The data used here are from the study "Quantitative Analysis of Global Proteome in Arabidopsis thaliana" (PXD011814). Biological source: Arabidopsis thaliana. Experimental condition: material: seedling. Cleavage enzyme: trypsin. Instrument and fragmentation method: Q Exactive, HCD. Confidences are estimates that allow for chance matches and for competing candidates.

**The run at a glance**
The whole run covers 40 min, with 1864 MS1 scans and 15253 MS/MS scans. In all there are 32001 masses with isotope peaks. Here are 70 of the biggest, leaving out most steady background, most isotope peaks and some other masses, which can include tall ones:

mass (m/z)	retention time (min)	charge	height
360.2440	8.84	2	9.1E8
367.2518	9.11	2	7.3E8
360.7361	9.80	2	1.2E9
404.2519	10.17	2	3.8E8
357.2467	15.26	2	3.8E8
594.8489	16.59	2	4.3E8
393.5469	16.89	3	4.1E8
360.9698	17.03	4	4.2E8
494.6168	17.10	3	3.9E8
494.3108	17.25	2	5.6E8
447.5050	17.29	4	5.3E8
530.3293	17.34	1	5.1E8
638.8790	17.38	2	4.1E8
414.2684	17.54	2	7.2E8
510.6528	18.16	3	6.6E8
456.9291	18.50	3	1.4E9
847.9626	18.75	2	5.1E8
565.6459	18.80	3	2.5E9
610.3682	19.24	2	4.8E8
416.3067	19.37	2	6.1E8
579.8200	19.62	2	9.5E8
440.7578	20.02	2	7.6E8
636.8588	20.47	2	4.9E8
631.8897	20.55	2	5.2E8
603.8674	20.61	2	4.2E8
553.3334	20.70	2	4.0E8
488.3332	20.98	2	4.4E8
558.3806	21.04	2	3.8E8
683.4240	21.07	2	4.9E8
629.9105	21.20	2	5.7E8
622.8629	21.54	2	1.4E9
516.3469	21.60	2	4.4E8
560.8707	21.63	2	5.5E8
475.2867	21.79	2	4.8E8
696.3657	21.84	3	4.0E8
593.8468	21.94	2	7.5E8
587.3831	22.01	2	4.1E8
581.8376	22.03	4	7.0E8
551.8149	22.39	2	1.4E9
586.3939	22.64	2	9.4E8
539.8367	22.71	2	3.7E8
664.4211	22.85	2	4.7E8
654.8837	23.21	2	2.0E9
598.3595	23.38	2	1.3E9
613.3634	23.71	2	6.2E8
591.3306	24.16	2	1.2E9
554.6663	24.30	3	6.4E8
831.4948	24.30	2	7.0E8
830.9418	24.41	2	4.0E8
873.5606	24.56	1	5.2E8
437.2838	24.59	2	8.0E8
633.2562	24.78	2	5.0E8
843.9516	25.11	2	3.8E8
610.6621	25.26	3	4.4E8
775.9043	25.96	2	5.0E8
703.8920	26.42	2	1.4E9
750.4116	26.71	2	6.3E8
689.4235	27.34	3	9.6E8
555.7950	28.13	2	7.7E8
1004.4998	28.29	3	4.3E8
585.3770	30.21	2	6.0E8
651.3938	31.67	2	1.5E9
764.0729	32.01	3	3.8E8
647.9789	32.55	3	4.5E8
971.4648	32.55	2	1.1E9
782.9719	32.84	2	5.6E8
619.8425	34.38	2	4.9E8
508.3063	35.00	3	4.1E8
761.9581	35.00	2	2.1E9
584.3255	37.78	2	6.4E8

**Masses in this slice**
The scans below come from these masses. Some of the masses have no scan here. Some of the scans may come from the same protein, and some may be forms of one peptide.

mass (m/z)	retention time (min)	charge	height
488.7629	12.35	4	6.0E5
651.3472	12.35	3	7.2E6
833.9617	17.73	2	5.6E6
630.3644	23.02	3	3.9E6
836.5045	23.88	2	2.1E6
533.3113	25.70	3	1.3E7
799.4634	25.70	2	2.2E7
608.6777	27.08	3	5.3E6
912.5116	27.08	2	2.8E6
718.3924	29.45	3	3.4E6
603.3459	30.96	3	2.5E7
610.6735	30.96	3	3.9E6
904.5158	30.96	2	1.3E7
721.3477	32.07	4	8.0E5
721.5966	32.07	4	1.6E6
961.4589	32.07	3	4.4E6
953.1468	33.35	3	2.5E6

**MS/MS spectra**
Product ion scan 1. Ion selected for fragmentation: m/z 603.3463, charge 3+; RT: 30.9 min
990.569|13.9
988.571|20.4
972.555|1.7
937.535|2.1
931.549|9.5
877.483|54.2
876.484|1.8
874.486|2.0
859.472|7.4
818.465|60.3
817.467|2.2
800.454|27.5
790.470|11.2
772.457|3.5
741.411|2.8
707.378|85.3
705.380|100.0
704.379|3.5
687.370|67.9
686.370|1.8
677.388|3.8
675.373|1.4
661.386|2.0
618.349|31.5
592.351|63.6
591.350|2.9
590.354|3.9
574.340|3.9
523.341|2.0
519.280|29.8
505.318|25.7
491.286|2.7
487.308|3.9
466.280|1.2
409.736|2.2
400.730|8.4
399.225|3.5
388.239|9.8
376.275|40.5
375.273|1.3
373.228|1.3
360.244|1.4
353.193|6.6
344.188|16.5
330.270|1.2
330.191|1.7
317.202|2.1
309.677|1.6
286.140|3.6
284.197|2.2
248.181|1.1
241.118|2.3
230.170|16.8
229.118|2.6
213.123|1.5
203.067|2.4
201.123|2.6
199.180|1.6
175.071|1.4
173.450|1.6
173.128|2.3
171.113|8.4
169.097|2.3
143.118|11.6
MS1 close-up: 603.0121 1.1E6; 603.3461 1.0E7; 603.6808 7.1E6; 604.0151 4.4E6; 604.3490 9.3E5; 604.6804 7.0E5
Fragment assignments:
- 376.275: y1 +K(+229.16)
- 505.318: y2 +E
- 592.351: y3 +S
- 707.378: y4 +D
- 877.483: y6 +GL
- 990.569: y7 +I
- 317.202: b1 +(+229.16)-S
- 388.239: b2 +A
- 519.280: b3 +M
- 618.349: b4 +V
- 705.380: b5 +S
- 818.465: b6 +I
- 931.549: b7 +I
- 988.571: b8 +G
- 487.308: y2-H2O
- 574.340: y3-H2O
- 859.472: y6-H2O
- 972.555: y7-H2O
- 687.370: b5-H2O
- 800.454: b6-H2O
- 360.244: a2
- 491.286: a3
- 590.354: a4
- 677.388: a5
- 790.470: a6
- 143.118: internal IG-CO
- 171.113: internal IG
- 173.128: internal SI-CO
- 175.071: internal DS-CO
- 201.123: internal SI
- 203.067: internal DS
- 229.118: internal LD
- 284.197: internal IIG
- 286.140: internal GLD
- 399.225: internal IGLD
- 230.170: whole tag
Plausible peptides:
#1 (+229.16)-SAMVSIIGLDSEK(+229.16) (prob. 0.99)

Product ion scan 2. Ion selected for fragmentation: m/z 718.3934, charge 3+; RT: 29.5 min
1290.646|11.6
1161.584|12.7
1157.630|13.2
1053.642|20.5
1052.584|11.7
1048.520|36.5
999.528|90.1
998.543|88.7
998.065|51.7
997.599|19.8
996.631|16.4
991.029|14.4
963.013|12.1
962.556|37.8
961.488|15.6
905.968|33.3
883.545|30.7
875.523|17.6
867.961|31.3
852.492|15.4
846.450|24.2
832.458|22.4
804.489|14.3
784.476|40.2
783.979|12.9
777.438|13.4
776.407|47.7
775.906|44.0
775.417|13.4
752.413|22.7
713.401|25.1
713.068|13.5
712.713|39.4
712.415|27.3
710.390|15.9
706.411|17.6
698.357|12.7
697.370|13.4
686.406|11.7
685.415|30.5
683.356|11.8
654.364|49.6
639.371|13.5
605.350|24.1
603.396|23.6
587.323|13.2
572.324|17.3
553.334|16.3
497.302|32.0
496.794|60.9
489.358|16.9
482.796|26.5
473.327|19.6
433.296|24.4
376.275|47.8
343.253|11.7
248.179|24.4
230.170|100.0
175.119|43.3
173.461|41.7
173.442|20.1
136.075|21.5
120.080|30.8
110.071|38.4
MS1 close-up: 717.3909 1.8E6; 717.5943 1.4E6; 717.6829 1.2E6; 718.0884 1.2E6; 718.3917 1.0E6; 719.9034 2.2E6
Fragment assignments: none made
Plausible peptides: unidentified

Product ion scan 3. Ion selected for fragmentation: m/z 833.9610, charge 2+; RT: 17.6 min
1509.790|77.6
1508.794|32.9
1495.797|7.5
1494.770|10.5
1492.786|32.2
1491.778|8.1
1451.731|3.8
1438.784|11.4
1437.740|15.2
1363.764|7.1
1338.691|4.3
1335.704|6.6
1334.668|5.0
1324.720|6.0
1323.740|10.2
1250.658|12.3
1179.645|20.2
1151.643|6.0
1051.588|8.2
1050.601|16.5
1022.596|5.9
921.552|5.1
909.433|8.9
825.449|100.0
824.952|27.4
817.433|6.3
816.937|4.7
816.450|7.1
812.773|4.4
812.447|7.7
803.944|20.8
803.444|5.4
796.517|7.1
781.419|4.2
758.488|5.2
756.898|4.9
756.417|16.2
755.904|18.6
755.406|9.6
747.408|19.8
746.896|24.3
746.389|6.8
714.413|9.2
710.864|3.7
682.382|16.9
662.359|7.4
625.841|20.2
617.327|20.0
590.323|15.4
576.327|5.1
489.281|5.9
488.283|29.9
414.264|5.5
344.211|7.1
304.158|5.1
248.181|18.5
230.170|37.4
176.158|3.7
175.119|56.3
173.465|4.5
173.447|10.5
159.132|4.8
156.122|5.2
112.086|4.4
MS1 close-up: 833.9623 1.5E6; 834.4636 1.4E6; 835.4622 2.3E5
Fragment assignments:
- 175.119: y1 +R
- 304.158: y2 +E
- 488.283: y4 +AL
- 617.327: y5 +E
- 909.433: y7 +YE
- 662.359: y9 2+ +GK(+229.16)
- 344.211: b1 +(+229.16)-N
- 758.488: b3 +GK(+229.16)
- 921.552: b4 +Y
- 1050.601: b5 +E
- 1179.645: b6 +E
- 590.323: b6 2+
- 1250.658: b7 +A
- 625.841: b7 2+
- 1363.764: b8 +L
- 682.382: b8 2+
- 1492.786: b9 +E
- 746.896: b9 2+
- 1022.596: a5
- 1151.643: a6
- 824.952: p-H2O 2+
- 825.449: p-NH3 2+
- 112.086: immonium R-NH3
- 230.170: whole tag
Plausible peptides:
#1 (+229.16)-NGK(+229.16)YEEALER (prob. 0.99)

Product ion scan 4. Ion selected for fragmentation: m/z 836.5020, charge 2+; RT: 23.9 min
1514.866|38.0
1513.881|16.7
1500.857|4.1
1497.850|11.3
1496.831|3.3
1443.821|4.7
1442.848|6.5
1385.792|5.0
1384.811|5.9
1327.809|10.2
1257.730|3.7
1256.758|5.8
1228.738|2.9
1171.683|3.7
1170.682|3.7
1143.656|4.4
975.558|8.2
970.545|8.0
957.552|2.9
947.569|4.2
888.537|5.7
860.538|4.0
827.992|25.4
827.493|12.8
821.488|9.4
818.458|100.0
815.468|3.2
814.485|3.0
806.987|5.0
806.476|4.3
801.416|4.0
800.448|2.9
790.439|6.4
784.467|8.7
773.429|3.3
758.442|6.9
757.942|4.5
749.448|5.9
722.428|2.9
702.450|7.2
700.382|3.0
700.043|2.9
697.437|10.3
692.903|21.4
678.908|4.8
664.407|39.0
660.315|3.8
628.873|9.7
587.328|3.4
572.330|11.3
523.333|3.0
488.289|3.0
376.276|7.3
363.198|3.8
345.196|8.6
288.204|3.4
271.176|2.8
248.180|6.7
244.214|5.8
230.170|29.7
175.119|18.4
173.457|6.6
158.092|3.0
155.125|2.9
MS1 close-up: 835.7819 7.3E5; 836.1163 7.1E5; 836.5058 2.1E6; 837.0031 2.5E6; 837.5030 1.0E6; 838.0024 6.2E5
Fragment assignments:
- 175.119: y1 +R
- 288.204: y2 +I
- 697.437: y6
- 784.467: y7 +S
- 970.545: y8 +W
- 1327.809: y9 +K(+229.16)
- 664.407: y9 2+
- 345.196: b1 +(+229.16)-D
- 702.450: b2 +K(+229.16)
- 888.537: b3 +W
- 975.558: b4 +S
- 1143.656: b6 +PA
- 572.330: b6 2+
- 1256.758: b7 +L
- 628.873: b7 2+
- 1384.811: b8 +Q
- 692.903: b8 2+
- 749.448: b9 2+ +I
- 158.092: y1-NH3
- 271.176: y2-NH3
- 957.552: b4-H2O
- 860.538: a3
- 947.569: a4
- 1228.738: a7
- 827.493: p-H2O 2+
- 827.992: p-NH3 2+
- 230.170: whole tag
Plausible peptides:
#1 (+229.16)-DK(+229.16)WSPALQIR (prob. 0.99)

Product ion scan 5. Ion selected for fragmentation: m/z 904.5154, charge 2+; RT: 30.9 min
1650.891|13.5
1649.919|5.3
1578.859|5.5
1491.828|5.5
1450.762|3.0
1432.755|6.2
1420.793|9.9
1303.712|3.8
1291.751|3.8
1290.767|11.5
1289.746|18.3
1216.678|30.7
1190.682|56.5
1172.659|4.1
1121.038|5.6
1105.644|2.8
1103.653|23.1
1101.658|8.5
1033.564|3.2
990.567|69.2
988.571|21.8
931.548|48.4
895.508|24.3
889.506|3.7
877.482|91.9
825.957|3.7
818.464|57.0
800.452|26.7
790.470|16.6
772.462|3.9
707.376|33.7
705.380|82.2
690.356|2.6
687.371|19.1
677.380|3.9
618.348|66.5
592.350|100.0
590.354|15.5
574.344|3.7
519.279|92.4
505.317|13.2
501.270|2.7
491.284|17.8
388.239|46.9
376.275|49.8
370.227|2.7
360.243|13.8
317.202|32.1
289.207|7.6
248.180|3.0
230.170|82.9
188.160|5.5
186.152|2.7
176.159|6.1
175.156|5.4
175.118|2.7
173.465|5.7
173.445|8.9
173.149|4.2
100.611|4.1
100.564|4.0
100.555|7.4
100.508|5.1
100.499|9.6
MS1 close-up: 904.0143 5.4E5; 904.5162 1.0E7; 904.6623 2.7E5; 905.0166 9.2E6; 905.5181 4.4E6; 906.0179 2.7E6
Same neutral mass as scan 1, in a different charge state and at about the same time. Shared peaks include scan 1's b7, b8, y1, y2, y3, y4, y6 and y7.
Fragment assignments:
- 376.275: y1 +K(+229.16)
- 505.317: y2 +E
- 592.350: y3 +S
- 707.376: y4 +D
- 877.482: y6 +GL
- 990.567: y7 +I
- 1103.653: y8 +I
- 1190.682: y9 +S
- 1289.746: y10 +V
- 1420.793: y11 +M
- 1491.828: y12 +A
- 317.202: b1 +(+229.16)-S
- 388.239: b2 +A
- 519.279: b3 +M
- 618.348: b4 +V
- 705.380: b5 +S
- 818.464: b6 +I
- 931.548: b7 +I
- 988.571: b8 +G
- 1101.658: b9 +L
- 1216.678: b10 +D
- 1303.712: b11 +S
- 1432.755: b12 +E
- 574.344: y3-H2O
- 690.356: y4-NH3
- 370.227: b2-H2O
- 501.270: b3-H2O
- 687.371: b5-H2O
- 800.452: b6-H2O
- 289.207: a1
- 360.243: a2
- 491.284: a3
- 590.354: a4
- 677.380: a5
- 790.470: a6
- 895.508: p-H2O 2+
- 230.170: whole tag
Plausible peptides:
#1 (+229.16)-SAMVSIIGLDSEK(+229.16) (prob. 0.99)

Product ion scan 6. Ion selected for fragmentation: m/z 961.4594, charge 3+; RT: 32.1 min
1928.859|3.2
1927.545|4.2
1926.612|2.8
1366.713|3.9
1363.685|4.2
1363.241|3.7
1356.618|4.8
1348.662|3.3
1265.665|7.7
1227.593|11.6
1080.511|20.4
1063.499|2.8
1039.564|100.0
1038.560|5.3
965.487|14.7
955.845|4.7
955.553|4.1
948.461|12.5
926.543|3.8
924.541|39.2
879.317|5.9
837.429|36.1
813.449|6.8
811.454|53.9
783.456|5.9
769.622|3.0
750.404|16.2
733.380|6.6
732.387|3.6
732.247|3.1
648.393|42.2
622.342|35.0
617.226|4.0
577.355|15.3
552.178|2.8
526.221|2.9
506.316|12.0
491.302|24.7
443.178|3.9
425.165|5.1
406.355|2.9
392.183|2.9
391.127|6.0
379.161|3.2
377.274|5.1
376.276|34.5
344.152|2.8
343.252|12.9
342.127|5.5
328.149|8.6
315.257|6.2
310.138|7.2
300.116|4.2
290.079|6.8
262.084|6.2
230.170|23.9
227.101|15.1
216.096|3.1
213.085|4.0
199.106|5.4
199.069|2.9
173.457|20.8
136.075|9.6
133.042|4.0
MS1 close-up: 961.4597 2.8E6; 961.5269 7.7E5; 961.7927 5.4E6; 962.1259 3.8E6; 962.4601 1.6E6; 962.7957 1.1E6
Fragment assignments:
- 376.276: y1 +K(+229.16)
- 491.302: y2 +D
- 622.342: y3 +M
- 750.404: y4 +Q
- 837.429: y5 +S
- 965.487: y6 +Q
- 1080.511: y7 +D
- 1227.593: y8 +F
- 1356.618: y9 +E
- 343.252: b1 +(+229.16)-I
- 506.316: b2 +Y
- 577.355: b3 +A
- 648.393: b4 +A
- 811.454: b5 +Y
- 924.541: b6 +I
- 1039.564: b7 +D
- 1265.665: b9 +PE
- 1366.713: b10 +T
- 732.387: y4-H2O
- 733.380: y4-NH3
- 948.461: y6-NH3
- 1063.499: y7-NH3
- 315.257: a1
- 783.456: a5
- 199.106: internal PE-CO
- 213.085: internal DP
- 216.096: internal QS
- 227.101: internal PE
- 262.084: internal TC(+57.02)
- 290.079: internal C(+57.02)E
- 310.138: internal PET-H2O
- 328.149: internal PET
- 342.127: internal DPE
- 391.127: internal ETC(+57.02)
- 392.183: internal YID
- 443.178: internal DPET
- 552.178: internal C(+57.02)EFD
- 617.226: internal PETC(+57.02)E
- 133.042: immonium C(cam)
- 136.075: immonium Y
- 230.170: whole tag
Plausible peptides:
#1 (+229.16)-IYAAYIDPETC(+57.02)EFDQSQMDK(+229.16) (prob. 0.99)

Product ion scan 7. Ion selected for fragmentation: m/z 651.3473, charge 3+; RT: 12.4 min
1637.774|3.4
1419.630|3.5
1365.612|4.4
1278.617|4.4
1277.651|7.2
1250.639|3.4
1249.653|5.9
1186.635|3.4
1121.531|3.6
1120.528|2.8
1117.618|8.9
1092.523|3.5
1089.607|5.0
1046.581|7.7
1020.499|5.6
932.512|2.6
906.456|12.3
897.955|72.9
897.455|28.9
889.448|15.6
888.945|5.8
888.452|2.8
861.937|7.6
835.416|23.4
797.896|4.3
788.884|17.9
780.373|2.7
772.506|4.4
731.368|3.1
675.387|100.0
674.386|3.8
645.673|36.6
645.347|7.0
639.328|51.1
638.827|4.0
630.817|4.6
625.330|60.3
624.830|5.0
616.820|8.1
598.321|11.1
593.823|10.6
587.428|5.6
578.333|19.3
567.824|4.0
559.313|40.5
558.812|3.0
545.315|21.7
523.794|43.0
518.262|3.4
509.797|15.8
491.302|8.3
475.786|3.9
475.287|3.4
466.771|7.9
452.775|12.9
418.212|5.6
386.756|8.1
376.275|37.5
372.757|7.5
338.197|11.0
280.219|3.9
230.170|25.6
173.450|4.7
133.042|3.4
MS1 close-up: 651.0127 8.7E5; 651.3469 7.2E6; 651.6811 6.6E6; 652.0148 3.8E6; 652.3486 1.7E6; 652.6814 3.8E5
Fragment assignments:
- 376.275: y1 +K(+229.16)
- 491.302: y2 +D
- 578.333: y3 +S
- 675.387: y4 +P
- 338.197: y4 2+
- 835.416: y5 +C(+57.02)
- 418.212: y5 2+
- 906.456: y6 +A
- 1020.499: y7 +N
- 1365.612: y10 +GQC(+57.02)
- 587.428: b1 +(+229.16)-K(+229.16)
- 772.506: b3 +GQ
- 386.756: b3 2+
- 466.771: b4 2+ +C(+57.02)
- 1046.581: b5 +N
- 523.794: b5 2+
- 1117.618: b6 +A
- 559.313: b6 2+
- 1277.651: b7 +C(+57.02)
- 639.328: b7 2+
- 731.368: b9 2+ +PS
- 788.884: b10 2+ +D
- 888.452: y6-H2O
- 630.817: b7-NH3 2+
- 780.373: b10-NH3 2+
- 1249.653: a7
- 645.347: p-H2O 3+
- 645.673: p-NH3 3+
- 133.042: immonium C(cam)
- 230.170: whole tag
Plausible peptides:
#1 (+229.16)-K(+229.16)GQC(+57.02)NAC(+57.02)PSDK(+229.16) (prob. 0.99)

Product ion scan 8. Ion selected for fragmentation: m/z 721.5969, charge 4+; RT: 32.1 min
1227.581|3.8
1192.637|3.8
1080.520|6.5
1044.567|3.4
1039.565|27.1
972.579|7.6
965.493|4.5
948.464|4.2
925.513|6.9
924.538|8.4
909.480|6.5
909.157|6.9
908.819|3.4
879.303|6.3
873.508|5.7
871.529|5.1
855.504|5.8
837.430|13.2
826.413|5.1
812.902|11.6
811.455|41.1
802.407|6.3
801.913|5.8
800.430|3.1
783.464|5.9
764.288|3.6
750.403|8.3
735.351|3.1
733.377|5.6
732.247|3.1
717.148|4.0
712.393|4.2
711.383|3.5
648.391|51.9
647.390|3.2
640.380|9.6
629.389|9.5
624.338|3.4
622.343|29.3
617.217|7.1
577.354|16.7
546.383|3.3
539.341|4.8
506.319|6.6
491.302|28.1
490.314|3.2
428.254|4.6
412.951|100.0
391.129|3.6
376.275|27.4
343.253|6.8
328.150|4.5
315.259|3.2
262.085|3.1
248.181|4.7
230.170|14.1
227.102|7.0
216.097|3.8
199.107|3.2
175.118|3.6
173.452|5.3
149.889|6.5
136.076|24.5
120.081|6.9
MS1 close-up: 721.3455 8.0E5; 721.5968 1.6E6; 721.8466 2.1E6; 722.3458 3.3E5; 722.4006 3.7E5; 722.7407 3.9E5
Fragment assignments:
- 376.275: y1 +K(+229.16)
- 491.302: y2 +D
- 622.343: y3 +M
- 750.403: y4 +Q
- 837.430: y5 +S
- 965.493: y6 +Q
- 1080.520: y7 +D
- 1227.581: y8 +F
- 343.253: b1 +(+229.16)-I
- 506.319: b2 +Y
- 577.354: b3 +A
- 648.391: b4 +A
- 811.455: b5 +Y
- 924.538: b6 +I
- 1039.565: b7 +D
- 733.377: y4-NH3
- 948.464: y6-NH3
- 315.259: a1
- 783.464: a5
- 199.107: internal PE-CO
- 216.097: internal QS
- 227.102: internal PE
- 262.085: internal TC(+57.02)
- 328.150: internal PET
- 391.129: internal ETC(+57.02)
- 764.288: internal PETC(+57.02)EF
- 120.081: immonium F
- 136.076: immonium Y
- 230.170: whole tag
Plausible peptides:
#1 (+229.16)-IYAAYIDPETC(+57.02)EFDQSQMDK(+229.16) picked at isotope +1 (prob. 0.99)

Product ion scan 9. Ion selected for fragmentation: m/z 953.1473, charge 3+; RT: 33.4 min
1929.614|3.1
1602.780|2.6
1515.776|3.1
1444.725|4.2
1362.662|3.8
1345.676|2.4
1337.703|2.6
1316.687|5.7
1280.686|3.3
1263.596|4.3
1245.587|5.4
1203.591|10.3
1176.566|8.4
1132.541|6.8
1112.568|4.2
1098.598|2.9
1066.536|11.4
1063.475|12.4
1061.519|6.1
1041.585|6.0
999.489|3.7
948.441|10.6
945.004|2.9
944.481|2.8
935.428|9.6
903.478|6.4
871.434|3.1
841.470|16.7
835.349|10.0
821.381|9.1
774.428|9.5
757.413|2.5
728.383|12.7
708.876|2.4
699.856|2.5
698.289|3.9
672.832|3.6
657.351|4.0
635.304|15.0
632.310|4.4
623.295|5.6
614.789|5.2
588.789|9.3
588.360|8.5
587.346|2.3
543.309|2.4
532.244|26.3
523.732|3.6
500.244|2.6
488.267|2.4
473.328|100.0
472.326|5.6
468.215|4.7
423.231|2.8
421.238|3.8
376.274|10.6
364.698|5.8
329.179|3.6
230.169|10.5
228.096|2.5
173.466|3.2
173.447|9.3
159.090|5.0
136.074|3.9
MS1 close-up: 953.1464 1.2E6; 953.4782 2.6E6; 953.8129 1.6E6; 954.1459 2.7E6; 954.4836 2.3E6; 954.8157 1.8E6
Fragment assignments:
- 376.274: y1 +K(+229.16)
- 473.328: y2 +P
- 588.360: y3 +D
- 774.428: y4 +W
- 903.478: y5 +E
- 1066.536: y6 +Y
- 1280.686: y8 +TL
- 1337.703: y9 +G
- 488.267: b3 +(+229.16)-GNS
- 635.304: b4 +M(+15.99)
- 821.381: b5 +W
- 935.428: b6 +N
- 1063.475: b7 +Q
- 1176.566: b8 +L
- 1263.596: b9 +S
- 1362.662: b10 +V
- 757.413: y4-NH3
- 999.489: b7-CH4SO
- 1112.568: b8-CH4SO
- 1245.587: b9-H2O
- 329.179: internal QLS
- 136.074: immonium Y
- 159.090: immonium W
- 230.169: whole tag
Plausible peptides:
#1 (+229.16)-GNSM(+15.99)WNQLSVASGTLYEWDPK(+229.16) (prob. 0.99)

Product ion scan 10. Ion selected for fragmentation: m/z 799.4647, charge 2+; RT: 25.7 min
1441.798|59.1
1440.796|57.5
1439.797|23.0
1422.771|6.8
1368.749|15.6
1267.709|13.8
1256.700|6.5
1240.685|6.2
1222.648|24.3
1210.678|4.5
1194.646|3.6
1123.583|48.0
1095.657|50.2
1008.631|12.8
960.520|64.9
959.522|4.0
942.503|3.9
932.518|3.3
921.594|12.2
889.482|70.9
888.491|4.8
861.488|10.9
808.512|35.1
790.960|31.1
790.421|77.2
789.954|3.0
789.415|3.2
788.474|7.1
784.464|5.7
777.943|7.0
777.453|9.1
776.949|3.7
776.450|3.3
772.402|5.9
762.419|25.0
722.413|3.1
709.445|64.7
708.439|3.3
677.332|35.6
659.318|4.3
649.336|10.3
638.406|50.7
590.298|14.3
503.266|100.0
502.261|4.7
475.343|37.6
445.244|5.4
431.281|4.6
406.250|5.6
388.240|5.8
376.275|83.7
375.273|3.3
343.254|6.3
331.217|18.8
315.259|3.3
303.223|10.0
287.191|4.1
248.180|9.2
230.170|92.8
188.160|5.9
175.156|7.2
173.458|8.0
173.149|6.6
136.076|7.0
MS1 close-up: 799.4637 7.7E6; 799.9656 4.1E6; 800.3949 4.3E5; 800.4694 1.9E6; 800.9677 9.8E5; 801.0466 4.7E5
Fragment assignments:
- 376.275: y1 +K(+229.16)
- 475.343: y2 +V
- 638.406: y3 +Y
- 709.445: y4 +A
- 808.512: y5 +V
- 921.594: y6 +L
- 1008.631: y7 +S
- 1095.657: y8 +S
- 1210.678: y9 +D
- 1267.709: y10 +G
- 331.217: b1 +(+229.16)-T
- 388.240: b2 +G
- 503.266: b3 +D
- 590.298: b4 +S
- 677.332: b5 +S
- 790.421: b6 +L
- 889.482: b7 +V
- 960.520: b8 +A
- 1123.583: b9 +Y
- 1222.648: b10 +V
- 659.318: b5-H2O
- 772.402: b6-H2O
- 942.503: b8-H2O
- 303.223: a1
- 649.336: a5
- 762.419: a6
- 861.488: a7
- 932.518: a8
- 136.076: immonium Y
- 230.170: whole tag
Plausible peptides:
#1 (+229.16)-TGDSSLVAYVK(+229.16) (prob. 0.99)

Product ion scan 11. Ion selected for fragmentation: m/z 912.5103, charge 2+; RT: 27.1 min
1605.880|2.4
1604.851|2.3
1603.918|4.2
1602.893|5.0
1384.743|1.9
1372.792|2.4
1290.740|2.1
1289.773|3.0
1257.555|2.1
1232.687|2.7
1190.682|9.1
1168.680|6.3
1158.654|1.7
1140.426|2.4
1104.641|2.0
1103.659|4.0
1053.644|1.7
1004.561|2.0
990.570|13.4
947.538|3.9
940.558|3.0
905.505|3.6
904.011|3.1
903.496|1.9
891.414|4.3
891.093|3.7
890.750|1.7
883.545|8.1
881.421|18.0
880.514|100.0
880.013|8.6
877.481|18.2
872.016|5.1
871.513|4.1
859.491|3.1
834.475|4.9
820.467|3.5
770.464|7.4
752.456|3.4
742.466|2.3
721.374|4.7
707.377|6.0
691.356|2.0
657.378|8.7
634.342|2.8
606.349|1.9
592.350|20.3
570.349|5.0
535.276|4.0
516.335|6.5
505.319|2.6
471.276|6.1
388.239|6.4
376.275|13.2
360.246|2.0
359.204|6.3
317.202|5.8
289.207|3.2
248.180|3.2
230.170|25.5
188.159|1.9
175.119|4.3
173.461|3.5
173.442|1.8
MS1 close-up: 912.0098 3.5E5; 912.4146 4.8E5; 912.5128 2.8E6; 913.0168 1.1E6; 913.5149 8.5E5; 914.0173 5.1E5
Compared with scan 1, this peptide measures about 15.99 Da heavier. Shared peaks include that scan's b1, b2, y1, y2, y3, y4, y6 and y7. Moved by the same mass: scan 1's b3 to 535.276, b4 to 634.342, b5 to 721.374, b7 to 947.538, b8 to 1004.561.
Fragment assignments:
- 376.275: y1 +K(+229.16)
- 505.319: y2 +E
- 592.350: y3 +S
- 707.377: y4 +D
- 820.467: y5 +L
- 877.481: y6 +G
- 990.570: y7 +I
- 1103.659: y8 +I
- 1190.682: y9 +S
- 317.202: b1 +(+229.16)-S
- 388.239: b2 +A
- 535.276: b3 +M(+15.99)
- 634.342: b4 +V
- 721.374: b5 +S
- 947.538: b7 +II
- 1004.561: b8 +G
- 1232.687: b10 +LD
- 1372.792: y11-CH4SO
- 471.276: b3-CH4SO
- 570.349: b4-CH4SO
- 657.378: b5-CH4SO
- 770.464: b6-CH4SO
- 883.545: b7-CH4SO
- 1053.644: b9-CH4SO
- 1168.680: b10-CH4SO
- 1384.743: b12-CH4SO
- 289.207: a1
- 360.246: a2
- 606.349: a4
- 880.514: p-CH4SO 2+
- 903.496: p-H2O 2+
- 904.011: p-NH3 2+
- 230.170: whole tag
Plausible peptides:
#1 (+229.16)-SAM(+15.99)VSIIGLDSEK(+229.16) (prob. 0.99)

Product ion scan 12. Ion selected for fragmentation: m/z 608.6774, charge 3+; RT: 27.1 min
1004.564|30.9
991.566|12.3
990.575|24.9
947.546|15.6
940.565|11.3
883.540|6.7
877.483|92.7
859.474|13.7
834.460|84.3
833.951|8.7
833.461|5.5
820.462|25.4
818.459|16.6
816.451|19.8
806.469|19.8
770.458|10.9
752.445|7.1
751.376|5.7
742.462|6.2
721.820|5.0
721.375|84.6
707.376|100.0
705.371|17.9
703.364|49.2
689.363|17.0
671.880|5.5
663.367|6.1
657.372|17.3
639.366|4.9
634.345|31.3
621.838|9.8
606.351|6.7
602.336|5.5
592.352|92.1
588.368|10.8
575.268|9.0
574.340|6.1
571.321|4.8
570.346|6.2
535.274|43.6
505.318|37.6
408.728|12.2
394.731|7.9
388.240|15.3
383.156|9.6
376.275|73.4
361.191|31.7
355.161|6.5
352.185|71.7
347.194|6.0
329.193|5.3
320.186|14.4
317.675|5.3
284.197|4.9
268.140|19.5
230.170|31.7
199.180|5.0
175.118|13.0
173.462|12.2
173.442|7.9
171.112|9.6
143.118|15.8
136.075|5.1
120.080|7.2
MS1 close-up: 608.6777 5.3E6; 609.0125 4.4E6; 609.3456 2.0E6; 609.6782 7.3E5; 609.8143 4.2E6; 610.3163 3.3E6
The same neutral mass as scan 11, in a different charge state and at about the same time. Recurring here: that scan's b8, y1, y2, y3, y4, y5, y6 and y7.
Fragment assignments:
- 376.275: y1 +K(+229.16)
- 505.318: y2 +E
- 592.352: y3 +S
- 707.376: y4 +D
- 820.462: y5 +L
- 877.483: y6 +G
- 990.575: y7 +I
- 388.240: b2 +(+229.16)-SA
- 535.274: b3 +M(+15.99)
- 634.345: b4 +V
- 721.375: b5 +S
- 834.460: b6 +I
- 947.546: b7 +I
- 1004.564: b8 +G
- 574.340: y3-H2O
- 689.363: y4-H2O
- 859.474: y6-H2O
- 570.346: b4-CH4SO
- 657.372: b5-CH4SO
- 703.364: b5-H2O
- 770.458: b6-CH4SO
- 816.451: b6-H2O
- 883.540: b7-CH4SO
- 940.565: b8-CH4SO
- 606.351: a4
- 806.469: a6
- 143.118: internal IG-CO
- 171.112: internal IG
- 284.197: internal IIG
- 230.170: whole tag
Plausible peptides:
#1 (+229.16)-SAM(+15.99)VSIIGLDSEK(+229.16) (prob. 0.99)

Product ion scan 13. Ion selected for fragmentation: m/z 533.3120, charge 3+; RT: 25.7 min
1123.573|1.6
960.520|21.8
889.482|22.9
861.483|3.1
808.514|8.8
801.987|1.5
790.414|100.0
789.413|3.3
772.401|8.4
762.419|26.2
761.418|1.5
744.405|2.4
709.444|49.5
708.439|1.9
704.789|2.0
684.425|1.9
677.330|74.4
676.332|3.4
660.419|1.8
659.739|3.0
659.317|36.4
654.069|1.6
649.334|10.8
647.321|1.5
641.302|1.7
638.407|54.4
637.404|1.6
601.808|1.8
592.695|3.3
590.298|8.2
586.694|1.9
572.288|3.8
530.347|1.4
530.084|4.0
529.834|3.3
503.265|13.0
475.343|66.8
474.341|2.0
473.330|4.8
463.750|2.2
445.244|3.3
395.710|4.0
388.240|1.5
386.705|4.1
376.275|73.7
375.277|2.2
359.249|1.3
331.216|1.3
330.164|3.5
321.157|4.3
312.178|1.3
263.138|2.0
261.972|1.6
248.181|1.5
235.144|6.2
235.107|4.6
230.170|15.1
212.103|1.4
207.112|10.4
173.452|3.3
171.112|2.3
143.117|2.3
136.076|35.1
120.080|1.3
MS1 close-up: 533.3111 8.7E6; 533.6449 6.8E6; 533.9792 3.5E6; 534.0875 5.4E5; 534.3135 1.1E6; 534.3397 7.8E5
The same neutral mass as scan 10, at another charge and at about the same time. Recurring here: scan 10's b7, b8, b9, y1, y2, y3, y4 and y5.
Fragment assignments:
- 376.275: y1 +K(+229.16)
- 475.343: y2 +V
- 638.407: y3 +Y
- 709.444: y4 +A
- 808.514: y5 +V
- 331.216: b1 +(+229.16)-T
- 388.240: b2 +G
- 503.265: b3 +D
- 590.298: b4 +S
- 677.330: b5 +S
- 790.414: b6 +L
- 889.482: b7 +V
- 960.520: b8 +A
- 1123.573: b9 +Y
- 359.249: y1-NH3
- 572.288: b4-H2O
- 659.317: b5-H2O
- 772.401: b6-H2O
- 649.334: a5
- 762.419: a6
- 861.483: a7
- 143.117: internal VA-CO
- 171.112: internal VA
- 207.112: internal AY-CO
- 235.107: internal AY
- 235.144: internal YV-CO
- 263.138: internal YV
- 136.076: immonium Y
- 230.170: whole tag
Plausible peptides:
#1 (+229.16)-TGDSSLVAYVK(+229.16) (prob. 0.99)

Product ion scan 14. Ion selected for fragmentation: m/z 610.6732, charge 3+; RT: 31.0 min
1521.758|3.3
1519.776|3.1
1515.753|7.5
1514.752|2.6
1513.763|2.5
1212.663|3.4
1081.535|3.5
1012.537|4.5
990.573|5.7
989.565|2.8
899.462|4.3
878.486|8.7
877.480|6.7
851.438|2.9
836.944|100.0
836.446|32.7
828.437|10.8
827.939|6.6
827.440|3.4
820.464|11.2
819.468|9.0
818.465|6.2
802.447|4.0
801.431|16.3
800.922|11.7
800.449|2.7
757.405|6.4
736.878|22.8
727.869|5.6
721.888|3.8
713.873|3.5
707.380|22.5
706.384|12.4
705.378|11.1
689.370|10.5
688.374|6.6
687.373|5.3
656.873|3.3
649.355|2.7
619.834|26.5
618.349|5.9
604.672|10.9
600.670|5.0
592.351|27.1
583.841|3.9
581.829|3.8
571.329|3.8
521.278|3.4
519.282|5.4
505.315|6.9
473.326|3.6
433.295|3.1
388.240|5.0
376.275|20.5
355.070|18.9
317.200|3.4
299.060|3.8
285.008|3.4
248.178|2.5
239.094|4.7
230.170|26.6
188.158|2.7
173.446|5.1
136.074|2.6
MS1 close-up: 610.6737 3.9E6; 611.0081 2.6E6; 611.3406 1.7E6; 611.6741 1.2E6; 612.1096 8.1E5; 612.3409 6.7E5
Fragment assignments: none made
Plausible peptides: unassigned

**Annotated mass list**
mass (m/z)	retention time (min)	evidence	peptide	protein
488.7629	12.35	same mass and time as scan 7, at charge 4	(+229.16)-K(+229.16)GQC(+57.02)NAC(+57.02)PSDK(+229.16)	At1g78850
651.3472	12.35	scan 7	(+229.16)-K(+229.16)GQC(+57.02)NAC(+57.02)PSDK(+229.16)	At1g78850
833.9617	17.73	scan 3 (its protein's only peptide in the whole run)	(+229.16)-NGK(+229.16)YEEALER	MET1 (rests on one peptide)
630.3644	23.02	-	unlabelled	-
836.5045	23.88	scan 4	(+229.16)-DK(+229.16)WSPALQIR	UBC35 (or a close relative)
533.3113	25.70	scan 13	(+229.16)-TGDSSLVAYVK(+229.16)	At1g78850
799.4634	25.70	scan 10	(+229.16)-TGDSSLVAYVK(+229.16)	At1g78850
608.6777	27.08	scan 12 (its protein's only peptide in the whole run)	(+229.16)-SAM(+15.99)VSIIGLDSEK(+229.16)	hypothetical protein (A0A5S9X2M9) (rests on one peptide)
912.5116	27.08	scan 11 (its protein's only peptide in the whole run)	(+229.16)-SAM(+15.99)VSIIGLDSEK(+229.16)	hypothetical protein (A0A5S9X2M9) (rests on one peptide)
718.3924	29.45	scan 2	unlabelled	-
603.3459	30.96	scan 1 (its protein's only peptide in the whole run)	(+229.16)-SAMVSIIGLDSEK(+229.16)	hypothetical protein (A0A5S9X2M9) (rests on one peptide)
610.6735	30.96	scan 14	unlabelled	-
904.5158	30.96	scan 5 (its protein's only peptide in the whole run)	(+229.16)-SAMVSIIGLDSEK(+229.16)	hypothetical protein (A0A5S9X2M9) (rests on one peptide)
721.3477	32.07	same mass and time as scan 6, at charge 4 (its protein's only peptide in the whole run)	(+229.16)-IYAAYIDPETC(+57.02)EFDQSQMDK(+229.16)	ndhM (rests on one peptide)
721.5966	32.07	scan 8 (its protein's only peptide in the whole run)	(+229.16)-IYAAYIDPETC(+57.02)EFDQSQMDK(+229.16) picked at isotope +1	ndhM (rests on one peptide)
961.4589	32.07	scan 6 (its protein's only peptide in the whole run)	(+229.16)-IYAAYIDPETC(+57.02)EFDQSQMDK(+229.16)	ndhM (rests on one peptide)
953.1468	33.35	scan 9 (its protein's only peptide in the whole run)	(+229.16)-GNSM(+15.99)WNQLSVASGTLYEWDPK(+229.16)	ACO1 (rests on one peptide)

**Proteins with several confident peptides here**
- Scans 7, 10 and 13: 2 peptides of EP1-like glycoprotein 3 (At1g78850, Q9ZVA4). These scans cover residues 329-339 and 421-431 of its 441 residues.